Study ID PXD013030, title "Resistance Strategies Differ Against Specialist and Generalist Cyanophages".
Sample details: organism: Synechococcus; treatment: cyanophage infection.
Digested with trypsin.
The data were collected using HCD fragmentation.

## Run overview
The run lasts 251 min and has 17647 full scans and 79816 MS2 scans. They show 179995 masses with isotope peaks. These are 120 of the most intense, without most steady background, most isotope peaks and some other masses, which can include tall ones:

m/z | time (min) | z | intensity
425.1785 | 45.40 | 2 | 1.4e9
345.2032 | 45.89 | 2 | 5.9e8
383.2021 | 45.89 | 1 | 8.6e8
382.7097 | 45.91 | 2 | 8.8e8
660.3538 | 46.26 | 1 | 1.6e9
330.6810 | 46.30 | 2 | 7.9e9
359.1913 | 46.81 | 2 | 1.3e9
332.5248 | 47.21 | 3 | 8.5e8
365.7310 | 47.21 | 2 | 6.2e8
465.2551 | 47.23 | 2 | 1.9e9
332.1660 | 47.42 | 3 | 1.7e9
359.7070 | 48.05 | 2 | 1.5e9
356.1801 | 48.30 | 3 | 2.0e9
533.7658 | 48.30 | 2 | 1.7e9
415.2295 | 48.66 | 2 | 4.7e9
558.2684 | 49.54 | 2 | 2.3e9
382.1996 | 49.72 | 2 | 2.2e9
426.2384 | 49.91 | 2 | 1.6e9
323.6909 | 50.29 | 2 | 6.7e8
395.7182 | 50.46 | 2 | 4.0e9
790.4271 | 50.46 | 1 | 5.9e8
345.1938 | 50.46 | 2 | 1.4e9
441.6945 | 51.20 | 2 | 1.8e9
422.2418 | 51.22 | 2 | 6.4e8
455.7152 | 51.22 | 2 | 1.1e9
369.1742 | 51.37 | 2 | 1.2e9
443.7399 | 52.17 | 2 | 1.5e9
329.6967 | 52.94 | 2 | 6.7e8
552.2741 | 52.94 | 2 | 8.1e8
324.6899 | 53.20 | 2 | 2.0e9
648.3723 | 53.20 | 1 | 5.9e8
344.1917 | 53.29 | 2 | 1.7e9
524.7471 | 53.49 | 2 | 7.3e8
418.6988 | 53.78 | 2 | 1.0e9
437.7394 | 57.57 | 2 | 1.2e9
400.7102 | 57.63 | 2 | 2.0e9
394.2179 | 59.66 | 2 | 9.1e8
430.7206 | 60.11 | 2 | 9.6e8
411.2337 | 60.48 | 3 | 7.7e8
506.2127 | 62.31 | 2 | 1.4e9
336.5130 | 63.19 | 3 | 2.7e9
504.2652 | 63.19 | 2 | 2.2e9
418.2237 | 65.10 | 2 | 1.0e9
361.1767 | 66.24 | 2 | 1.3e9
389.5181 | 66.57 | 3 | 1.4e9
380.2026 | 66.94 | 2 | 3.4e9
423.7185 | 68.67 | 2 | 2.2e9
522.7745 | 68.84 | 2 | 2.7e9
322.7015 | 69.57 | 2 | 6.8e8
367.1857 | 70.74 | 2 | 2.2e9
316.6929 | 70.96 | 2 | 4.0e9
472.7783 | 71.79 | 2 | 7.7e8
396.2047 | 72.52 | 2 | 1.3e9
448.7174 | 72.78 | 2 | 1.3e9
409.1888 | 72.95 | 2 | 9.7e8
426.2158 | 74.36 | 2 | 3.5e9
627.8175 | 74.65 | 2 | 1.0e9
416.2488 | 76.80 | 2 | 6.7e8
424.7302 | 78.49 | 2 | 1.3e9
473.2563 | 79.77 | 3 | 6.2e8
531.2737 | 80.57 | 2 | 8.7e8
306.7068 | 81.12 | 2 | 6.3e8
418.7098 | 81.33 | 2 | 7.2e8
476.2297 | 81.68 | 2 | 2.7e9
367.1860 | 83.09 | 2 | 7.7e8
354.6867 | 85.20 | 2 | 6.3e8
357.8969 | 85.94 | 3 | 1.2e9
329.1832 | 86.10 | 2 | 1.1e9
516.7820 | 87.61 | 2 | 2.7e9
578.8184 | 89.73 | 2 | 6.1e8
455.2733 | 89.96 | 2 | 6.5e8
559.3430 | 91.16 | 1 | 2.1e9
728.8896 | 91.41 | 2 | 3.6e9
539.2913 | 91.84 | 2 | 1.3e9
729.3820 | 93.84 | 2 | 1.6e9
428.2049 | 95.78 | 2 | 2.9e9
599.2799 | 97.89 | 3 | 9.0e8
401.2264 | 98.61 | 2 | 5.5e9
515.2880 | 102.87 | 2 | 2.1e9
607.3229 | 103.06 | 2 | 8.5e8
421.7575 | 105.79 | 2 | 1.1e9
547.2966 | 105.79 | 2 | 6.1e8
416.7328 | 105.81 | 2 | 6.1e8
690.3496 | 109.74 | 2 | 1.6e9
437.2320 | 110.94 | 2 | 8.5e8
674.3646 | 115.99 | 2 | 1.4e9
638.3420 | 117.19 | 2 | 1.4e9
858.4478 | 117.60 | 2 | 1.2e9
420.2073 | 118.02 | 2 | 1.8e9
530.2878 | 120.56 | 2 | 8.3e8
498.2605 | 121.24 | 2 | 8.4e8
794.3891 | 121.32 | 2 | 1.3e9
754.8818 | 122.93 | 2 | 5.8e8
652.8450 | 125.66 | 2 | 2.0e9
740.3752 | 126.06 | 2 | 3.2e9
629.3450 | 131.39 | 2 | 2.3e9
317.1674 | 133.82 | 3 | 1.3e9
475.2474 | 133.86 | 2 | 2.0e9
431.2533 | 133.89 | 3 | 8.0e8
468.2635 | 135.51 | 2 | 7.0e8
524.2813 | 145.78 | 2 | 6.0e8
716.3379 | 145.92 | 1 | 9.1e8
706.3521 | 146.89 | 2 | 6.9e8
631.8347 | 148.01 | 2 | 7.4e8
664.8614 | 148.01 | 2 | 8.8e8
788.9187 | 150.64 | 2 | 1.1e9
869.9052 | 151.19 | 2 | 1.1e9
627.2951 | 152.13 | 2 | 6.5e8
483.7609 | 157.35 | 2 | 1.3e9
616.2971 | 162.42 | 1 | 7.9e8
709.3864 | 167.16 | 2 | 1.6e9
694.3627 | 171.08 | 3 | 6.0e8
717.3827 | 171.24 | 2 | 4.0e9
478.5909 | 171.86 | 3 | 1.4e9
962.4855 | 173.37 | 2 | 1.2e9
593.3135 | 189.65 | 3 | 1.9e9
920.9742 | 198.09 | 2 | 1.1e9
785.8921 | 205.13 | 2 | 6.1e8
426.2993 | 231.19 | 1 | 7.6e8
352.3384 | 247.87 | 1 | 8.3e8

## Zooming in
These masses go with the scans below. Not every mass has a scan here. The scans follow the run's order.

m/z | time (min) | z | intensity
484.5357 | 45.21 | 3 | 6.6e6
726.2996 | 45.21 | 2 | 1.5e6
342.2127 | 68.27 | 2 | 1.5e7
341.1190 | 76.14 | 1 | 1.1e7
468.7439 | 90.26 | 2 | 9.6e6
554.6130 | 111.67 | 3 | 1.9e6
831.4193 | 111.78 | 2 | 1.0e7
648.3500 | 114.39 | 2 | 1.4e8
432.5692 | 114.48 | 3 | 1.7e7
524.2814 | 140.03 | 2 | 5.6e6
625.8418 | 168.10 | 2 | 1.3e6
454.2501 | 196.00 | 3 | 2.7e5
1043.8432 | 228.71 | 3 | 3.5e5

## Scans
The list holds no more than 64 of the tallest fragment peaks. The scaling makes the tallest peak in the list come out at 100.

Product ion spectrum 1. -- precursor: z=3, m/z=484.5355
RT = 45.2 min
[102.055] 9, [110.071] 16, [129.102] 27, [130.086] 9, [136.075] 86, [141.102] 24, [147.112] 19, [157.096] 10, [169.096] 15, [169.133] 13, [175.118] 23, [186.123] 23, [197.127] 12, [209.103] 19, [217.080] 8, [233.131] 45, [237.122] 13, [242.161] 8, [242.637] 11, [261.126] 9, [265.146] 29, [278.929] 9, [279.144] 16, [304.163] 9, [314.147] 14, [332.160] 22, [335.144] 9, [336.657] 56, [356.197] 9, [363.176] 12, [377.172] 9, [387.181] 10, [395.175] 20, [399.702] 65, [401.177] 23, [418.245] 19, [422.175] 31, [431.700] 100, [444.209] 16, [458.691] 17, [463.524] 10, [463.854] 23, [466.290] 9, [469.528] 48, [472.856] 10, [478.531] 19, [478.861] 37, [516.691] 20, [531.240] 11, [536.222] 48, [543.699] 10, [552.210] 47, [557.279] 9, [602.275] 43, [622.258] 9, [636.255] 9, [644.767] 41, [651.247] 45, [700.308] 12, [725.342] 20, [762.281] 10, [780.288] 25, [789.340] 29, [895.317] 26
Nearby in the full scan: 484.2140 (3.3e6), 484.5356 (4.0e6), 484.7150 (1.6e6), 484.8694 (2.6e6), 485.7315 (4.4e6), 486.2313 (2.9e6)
Matched peaks: imm(Y) 136.075, b5++ 336.657, y4+ 536.222, y9++ 552.210, y5+ 651.247, y10++ 644.767, precursor-NH3+++ 478.861, y3+ 422.175, y7+ 895.317, y6+ 780.288, b6++ 401.177, y1+ 175.118, b2-NH3+ 332.160, y8++ 516.691, internal-AH 209.103, precursor-H2O+++ 478.531, b7++ 458.691, imm(H) 110.071, b4++ 279.144, y6-H2O+ 762.281, y9-NH3++ 543.699, b4+ 557.279, y10-NH3++ 636.255, imm(E) 102.055
Assignment: YK[Carbamidomethyl]AHDEDNSC[Carbamidomethyl]R (strong, 85%); alternatively [Carbamidomethyl]-YKAHDEDNSC[Carbamidomethyl]R (very weak, 5%)

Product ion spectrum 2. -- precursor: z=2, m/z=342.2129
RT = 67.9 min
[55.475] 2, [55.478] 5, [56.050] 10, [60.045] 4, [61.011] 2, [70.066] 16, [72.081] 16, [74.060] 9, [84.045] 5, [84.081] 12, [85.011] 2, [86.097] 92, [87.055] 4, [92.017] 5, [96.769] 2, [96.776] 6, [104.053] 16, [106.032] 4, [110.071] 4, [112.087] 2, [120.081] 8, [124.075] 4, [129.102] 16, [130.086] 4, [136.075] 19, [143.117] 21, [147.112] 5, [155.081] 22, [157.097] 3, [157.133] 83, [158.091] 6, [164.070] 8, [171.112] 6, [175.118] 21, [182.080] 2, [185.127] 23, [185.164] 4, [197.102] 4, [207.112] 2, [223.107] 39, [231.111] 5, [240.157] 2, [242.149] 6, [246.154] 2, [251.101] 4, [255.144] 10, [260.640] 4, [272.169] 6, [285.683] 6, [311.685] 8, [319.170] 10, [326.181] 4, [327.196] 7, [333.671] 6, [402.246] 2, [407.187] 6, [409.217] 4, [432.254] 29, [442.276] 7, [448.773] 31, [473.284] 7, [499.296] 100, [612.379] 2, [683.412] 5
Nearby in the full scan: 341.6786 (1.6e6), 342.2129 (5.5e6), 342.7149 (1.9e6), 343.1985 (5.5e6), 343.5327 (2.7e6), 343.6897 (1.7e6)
Matched peaks: y5+ 499.296, imm(L/I) 86.097, a2+ 157.133, b2+ 185.127, internal-LG-CO 143.117, y1+ 175.118, imm(P) 70.066, imm(V) 72.081, internal-GV-CO 129.102, y2-NH3+ 255.144, y4+ 442.276, y2+ 272.169, b3+ 242.149, internal-LG 171.112, y1-NH3+ 158.091, precursor+ 683.412, y3-NH3+ 326.181, internal-GV 157.097, y6+ 612.379, imm(R-NH3) 112.087
Assignment: ALGVAPR (strong, 90%)

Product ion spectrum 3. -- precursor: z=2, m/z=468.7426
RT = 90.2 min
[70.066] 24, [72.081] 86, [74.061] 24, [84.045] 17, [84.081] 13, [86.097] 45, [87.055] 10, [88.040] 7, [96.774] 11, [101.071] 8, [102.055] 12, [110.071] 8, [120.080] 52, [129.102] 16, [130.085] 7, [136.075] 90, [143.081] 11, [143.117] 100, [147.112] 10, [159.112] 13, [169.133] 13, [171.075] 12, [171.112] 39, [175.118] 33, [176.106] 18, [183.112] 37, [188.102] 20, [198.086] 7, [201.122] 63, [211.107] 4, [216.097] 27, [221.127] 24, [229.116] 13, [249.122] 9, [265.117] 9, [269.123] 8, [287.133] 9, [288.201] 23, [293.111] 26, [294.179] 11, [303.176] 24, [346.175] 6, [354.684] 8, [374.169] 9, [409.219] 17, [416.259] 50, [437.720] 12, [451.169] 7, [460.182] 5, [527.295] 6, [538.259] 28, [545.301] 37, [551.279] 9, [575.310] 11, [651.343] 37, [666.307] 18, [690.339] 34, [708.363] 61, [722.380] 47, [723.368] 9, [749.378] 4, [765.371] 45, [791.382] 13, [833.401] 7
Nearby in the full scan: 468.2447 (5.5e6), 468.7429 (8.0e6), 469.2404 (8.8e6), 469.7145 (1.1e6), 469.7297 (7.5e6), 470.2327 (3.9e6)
Matched peaks: imm(Y) 136.075, a2+ 201.122, y5+ 708.363, y3+ 416.259, imm(L/I) 86.097, y4+ 545.301, y1+ 175.118, y2+ 288.201, imm(E-H2O) 84.045, b2+ 229.116, imm(E) 102.055, b3-H2O+ 374.169, imm(Q) 101.071, y5++ 354.684, a1+ 88.040, y5-NH3++ 346.175, y4-H2O+ 527.295, b2-H2O+ 211.107
Assignment: DIYEQLR (strong, 85%)

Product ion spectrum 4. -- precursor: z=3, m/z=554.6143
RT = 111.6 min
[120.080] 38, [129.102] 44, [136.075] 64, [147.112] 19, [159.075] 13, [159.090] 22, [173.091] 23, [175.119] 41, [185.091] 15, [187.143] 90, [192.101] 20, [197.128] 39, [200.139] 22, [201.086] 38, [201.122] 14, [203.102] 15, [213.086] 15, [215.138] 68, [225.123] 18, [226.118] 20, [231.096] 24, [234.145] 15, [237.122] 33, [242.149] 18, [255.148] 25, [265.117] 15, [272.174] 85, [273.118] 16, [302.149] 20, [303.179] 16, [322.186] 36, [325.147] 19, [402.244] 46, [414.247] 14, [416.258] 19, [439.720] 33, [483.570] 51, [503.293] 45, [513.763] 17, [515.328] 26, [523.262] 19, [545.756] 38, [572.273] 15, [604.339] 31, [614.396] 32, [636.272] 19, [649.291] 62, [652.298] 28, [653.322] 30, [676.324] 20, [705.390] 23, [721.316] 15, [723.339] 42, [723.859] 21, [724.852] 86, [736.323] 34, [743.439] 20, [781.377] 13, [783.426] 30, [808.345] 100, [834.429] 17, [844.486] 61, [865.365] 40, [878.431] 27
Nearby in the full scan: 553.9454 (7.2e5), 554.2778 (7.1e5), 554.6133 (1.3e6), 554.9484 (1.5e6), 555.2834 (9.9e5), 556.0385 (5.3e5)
Matched peaks: y4+ 402.244, y5+ 503.293, y1+ 175.119, b2+ 201.086, y6+ 604.339, a2+ 173.091, y7+ 705.390, y8+ 834.429
Assignment: AEIQGVTEETTTGVAR (strong, 90%)

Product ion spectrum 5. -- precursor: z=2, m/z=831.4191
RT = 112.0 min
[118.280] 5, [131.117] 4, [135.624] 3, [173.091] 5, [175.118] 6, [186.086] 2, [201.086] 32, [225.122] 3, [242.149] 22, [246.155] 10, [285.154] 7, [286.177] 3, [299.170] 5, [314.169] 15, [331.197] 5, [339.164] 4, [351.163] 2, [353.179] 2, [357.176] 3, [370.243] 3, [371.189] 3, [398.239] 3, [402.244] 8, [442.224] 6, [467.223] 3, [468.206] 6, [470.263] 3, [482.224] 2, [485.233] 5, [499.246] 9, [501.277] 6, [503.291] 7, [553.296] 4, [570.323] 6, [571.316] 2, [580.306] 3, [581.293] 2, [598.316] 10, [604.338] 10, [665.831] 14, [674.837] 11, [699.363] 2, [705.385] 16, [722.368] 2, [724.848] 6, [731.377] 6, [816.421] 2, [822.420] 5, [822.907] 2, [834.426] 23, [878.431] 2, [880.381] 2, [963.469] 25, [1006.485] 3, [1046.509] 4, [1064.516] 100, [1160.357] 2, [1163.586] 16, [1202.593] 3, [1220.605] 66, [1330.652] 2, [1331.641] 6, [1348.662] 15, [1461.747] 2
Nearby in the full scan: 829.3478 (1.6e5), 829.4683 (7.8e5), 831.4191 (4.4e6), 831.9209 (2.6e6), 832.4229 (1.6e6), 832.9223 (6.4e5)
The same neutral mass as scan 4, in a different charge state and at about the same time. Recurring here: that scan's b2+, y1+, y4+, y5+, y6+, y7+ and y8+.
Matched peaks: y10+ 1064.516, y12+ 1220.605, b2+ 201.086, y9+ 963.469, y8+ 834.426, internal-IQ 242.149, y11+ 1163.586, y7+ 705.385, y13+ 1348.662, b3+ 314.169, y13-H2O++ 665.831, y13++ 674.837, y6+ 604.338, y2+ 246.155, b6+ 598.316, b5+ 499.246, y4+ 402.244, internal-QGV 285.154, y5+ 503.291, a6+ 570.323, y13-NH3+ 1331.641, y1+ 175.118, b4+ 442.224, y14++ 731.377, internal-IQG 299.170, a2+ 173.091, y10-H2O+ 1046.509, y12-H2O+ 1202.593, internal-EIQ 371.189, internal-IQGV 398.239, a3+ 286.177, b6-H2O+ 580.306, b7+ 699.363, internal-EIQ-H2O 353.179, b6-NH3+ 581.293, precursor-NH3++ 822.907, internal-QG 186.086, y8-H2O+ 816.421, b5-NH3+ 482.224, y13-H2O+ 1330.652, y14+ 1461.747, y14-H2O++ 722.368
Assignment: AEIQGVTEETTTGVAR (very strong, 99%)

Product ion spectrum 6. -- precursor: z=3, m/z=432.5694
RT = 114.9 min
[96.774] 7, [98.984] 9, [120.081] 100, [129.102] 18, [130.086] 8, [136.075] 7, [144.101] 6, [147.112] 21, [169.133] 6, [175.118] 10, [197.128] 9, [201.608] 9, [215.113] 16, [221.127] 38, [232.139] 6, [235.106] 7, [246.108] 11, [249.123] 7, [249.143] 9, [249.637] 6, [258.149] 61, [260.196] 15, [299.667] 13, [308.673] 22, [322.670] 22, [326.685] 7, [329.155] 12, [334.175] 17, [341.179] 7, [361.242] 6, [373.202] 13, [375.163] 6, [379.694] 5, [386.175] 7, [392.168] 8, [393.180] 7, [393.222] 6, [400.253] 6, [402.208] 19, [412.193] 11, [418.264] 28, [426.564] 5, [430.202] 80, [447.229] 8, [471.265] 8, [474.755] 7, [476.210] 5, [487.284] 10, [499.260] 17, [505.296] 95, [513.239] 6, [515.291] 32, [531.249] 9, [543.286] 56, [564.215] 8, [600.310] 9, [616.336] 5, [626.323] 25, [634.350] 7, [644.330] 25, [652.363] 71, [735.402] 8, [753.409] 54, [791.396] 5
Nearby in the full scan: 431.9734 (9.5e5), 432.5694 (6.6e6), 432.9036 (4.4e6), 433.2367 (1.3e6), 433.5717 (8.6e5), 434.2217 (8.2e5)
Matched peaks: imm(F) 120.081, y5+ 505.296, b4+ 430.202, y6+ 652.363, b5+ 543.286, y7+ 753.409, internal-TF-CO 221.127, a5+ 515.291, y4+ 418.264, b6-H2O+ 626.323, b6+ 644.330, b6++ 322.670, y1+ 147.112, a4+ 402.208, y1-H2O+ 129.102, y2+ 260.196, b3+ 329.155, internal-SGT 246.108, b4-H2O+ 412.193, y5-H2O+ 487.284, y1-NH3+ 130.086, y7-H2O+ 735.402, y6-H2O+ 634.350, internal-TF 249.123, internal-FS 235.106, y6++ 326.685, y4-H2O+ 400.253, y3+ 361.242, precursor-H2O+++ 426.564, a6+ 616.336, b7+ 791.396
Assignment: GRDTITFSGTLK (very strong, 99%)

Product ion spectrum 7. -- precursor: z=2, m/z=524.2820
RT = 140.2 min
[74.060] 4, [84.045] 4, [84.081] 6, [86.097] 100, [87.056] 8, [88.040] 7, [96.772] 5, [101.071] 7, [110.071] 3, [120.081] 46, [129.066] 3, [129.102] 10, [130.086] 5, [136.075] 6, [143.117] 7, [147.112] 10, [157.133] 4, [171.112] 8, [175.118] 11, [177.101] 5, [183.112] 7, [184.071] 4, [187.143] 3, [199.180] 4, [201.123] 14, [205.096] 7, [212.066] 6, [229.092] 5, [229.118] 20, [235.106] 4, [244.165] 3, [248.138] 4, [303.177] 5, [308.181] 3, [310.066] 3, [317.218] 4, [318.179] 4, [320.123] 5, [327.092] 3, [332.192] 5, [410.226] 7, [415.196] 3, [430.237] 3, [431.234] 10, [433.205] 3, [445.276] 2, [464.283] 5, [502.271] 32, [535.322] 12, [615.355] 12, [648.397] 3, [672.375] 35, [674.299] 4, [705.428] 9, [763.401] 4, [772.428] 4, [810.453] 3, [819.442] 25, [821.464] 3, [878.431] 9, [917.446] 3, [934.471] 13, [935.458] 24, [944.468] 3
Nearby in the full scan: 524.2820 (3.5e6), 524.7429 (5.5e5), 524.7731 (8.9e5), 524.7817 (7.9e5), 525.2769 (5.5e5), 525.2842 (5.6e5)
Matched peaks: imm(L/I) 86.097, imm(F) 120.081, y6+ 672.375, y4+ 502.271, y7+ 819.442, b2+ 229.118, a2+ 201.123, y8+ 934.471, y5+ 615.355, y1+ 175.118, y3+ 431.234, internal-GL 171.112, internal-GL-CO 143.117, imm(Q) 101.071, y7++ 410.226, imm(D) 88.040, internal-FG 205.096, internal-FG-CO 177.101, internal-DFG 320.123, y2+ 303.177, imm(Q-NH3) 84.045, internal-FGL 318.179, b4+ 433.205, y5++ 308.181, b4-H2O+ 415.196, y8-NH3+ 917.446
Assignment: LDFGLAQQR (very strong, 99%)

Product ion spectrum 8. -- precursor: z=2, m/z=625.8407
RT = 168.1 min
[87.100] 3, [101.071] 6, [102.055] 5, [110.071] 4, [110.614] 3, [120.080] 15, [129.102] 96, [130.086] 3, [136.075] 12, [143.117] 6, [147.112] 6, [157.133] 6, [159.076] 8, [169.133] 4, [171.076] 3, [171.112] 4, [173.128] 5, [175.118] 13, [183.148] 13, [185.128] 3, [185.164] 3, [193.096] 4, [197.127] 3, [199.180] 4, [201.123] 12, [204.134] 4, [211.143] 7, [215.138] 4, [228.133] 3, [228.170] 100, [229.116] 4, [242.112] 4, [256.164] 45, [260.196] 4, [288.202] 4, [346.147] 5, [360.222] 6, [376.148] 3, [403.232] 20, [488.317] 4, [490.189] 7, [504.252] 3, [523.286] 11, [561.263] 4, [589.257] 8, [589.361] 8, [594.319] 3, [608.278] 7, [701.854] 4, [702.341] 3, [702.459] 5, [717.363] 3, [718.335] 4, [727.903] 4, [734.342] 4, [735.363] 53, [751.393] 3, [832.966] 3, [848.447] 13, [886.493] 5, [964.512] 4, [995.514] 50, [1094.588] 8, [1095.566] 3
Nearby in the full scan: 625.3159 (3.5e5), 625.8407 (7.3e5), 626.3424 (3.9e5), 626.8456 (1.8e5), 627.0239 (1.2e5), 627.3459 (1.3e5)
Matched peaks: a2+ 228.170, a1+ 129.102, y6+ 735.363, y8+ 995.514, b2+ 256.164, b3+ 403.232, imm(F) 120.080, y7+ 848.447, internal-LP-CO 183.148, imm(Y) 136.075, y4+ 523.286, internal-PDYNV 589.257, y9+ 1094.588, internal-PDYN 490.189, internal-LP 211.143, y1+ 147.112, y3+ 360.222, y6-NH3+ 718.335, internal-PDY 376.148, y1-NH3+ 130.086
Assignment: [Carbamidomethyl]-VVFLPDYNVK (strong, 85%)

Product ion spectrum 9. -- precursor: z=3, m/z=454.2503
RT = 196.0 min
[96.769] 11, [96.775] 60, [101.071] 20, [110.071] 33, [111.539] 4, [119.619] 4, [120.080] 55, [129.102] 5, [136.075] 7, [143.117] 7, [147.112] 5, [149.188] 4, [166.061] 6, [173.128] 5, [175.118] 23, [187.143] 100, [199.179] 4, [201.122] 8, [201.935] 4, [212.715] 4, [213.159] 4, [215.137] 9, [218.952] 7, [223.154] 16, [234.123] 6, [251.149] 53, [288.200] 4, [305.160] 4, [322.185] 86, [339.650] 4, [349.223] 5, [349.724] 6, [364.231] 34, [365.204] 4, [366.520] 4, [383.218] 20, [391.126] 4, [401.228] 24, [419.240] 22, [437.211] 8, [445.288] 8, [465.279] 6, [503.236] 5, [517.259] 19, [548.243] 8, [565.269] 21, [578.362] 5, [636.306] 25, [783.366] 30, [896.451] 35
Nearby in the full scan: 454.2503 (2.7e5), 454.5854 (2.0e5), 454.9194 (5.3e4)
Matched peaks: a2+ 187.143, y2+ 322.185, imm(F) 120.080, internal-LH 251.149, y7+ 896.451, internal-LLH 364.231, imm(H) 110.071, y6+ 783.366, y5+ 636.306, y1+ 175.118, y4+ 565.269, imm(Q) 101.071, y8++ 517.259, internal-LH-CO 223.154, b2+ 215.137, y3+ 437.211, y4-NH3+ 548.243, b4+ 465.279, b5+ 578.362, y2-NH3+ 305.160
Assignment: TLLHLFAQDFR (very strong, 99%)

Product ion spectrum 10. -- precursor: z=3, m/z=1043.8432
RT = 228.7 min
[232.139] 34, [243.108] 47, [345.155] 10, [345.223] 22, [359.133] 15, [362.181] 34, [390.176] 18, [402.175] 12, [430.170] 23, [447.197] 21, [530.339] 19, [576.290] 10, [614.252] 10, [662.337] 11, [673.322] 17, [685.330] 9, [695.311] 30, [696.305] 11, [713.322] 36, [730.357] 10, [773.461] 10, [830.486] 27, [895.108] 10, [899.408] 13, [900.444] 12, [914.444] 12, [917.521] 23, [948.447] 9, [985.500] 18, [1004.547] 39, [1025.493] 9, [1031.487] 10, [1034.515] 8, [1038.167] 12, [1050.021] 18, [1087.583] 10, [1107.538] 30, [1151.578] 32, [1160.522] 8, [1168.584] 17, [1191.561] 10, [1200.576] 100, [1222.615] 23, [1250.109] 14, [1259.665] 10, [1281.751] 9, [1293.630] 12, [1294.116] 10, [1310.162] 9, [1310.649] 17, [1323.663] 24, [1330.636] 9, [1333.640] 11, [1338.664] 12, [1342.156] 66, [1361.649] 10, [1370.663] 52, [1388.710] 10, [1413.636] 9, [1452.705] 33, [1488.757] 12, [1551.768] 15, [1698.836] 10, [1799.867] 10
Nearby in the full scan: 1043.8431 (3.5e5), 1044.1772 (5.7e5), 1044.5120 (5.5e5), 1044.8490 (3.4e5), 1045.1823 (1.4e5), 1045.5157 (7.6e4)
Matched peaks: y22++ 1200.576, y25++ 1342.156, y26++ 1370.663, b3+ 243.108, y10+ 1004.547, b8-NH3+ 713.322, a4+ 362.181, y2+ 232.139, y14+ 1452.705, y11+ 1151.578, y21++ 1107.538, y8+ 830.486, y13+ 1323.663, b5-NH3+ 430.170, y12+ 1222.615, y9+ 917.521, y3+ 345.223, b5+ 447.197, y4+ 530.339, b4+ 390.176, y20++ 1050.021, y19++ 985.500, y15+ 1551.768, y23++ 1250.109, b9-NH3+ 899.408, y26-CH4SO++ 1338.664, precursor-NH3+++ 1038.167, y17++ 900.444, y24++ 1293.630, y13++ 662.337, y25-NH3++ 1333.640, b7-NH3+ 614.252, b8+ 730.357, y7+ 773.461, y22-H2O++ 1191.561, y14-CH4SO+ 1388.710, y11-CH4SO+ 1087.583, y13-CH4SO+ 1259.665, y26-H2O++ 1361.649, y16+ 1698.836, y11++ 576.290, b14-H2O+ 1413.636
Assignment: AGNFGPSVWDEGLTFVETAM[Oxidation]SSGGSVK[Carbamidomethyl]IGR (strong, 90%)

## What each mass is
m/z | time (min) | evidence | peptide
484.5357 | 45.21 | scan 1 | YK[Carbamidomethyl]AHDEDNSC[Carbamidomethyl]R (site uncertain)
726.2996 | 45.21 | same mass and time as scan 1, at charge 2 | YK[Carbamidomethyl]AHDEDNSC[Carbamidomethyl]R (site uncertain)
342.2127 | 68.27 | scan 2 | ALGVAPR
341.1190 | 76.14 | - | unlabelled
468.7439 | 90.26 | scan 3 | DIYEQLR
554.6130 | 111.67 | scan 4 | AEIQGVTEETTTGVAR
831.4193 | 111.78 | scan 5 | AEIQGVTEETTTGVAR
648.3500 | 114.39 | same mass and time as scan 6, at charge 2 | GRDTITFSGTLK
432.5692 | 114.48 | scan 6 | GRDTITFSGTLK
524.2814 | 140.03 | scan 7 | LDFGLAQQR
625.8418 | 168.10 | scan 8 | [Carbamidomethyl]-VVFLPDYNVK
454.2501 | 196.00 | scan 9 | TLLHLFAQDFR
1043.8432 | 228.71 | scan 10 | AGNFGPSVWDEGLTFVETAM[Oxidation]SSGGSVK[Carbamidomethyl]IGR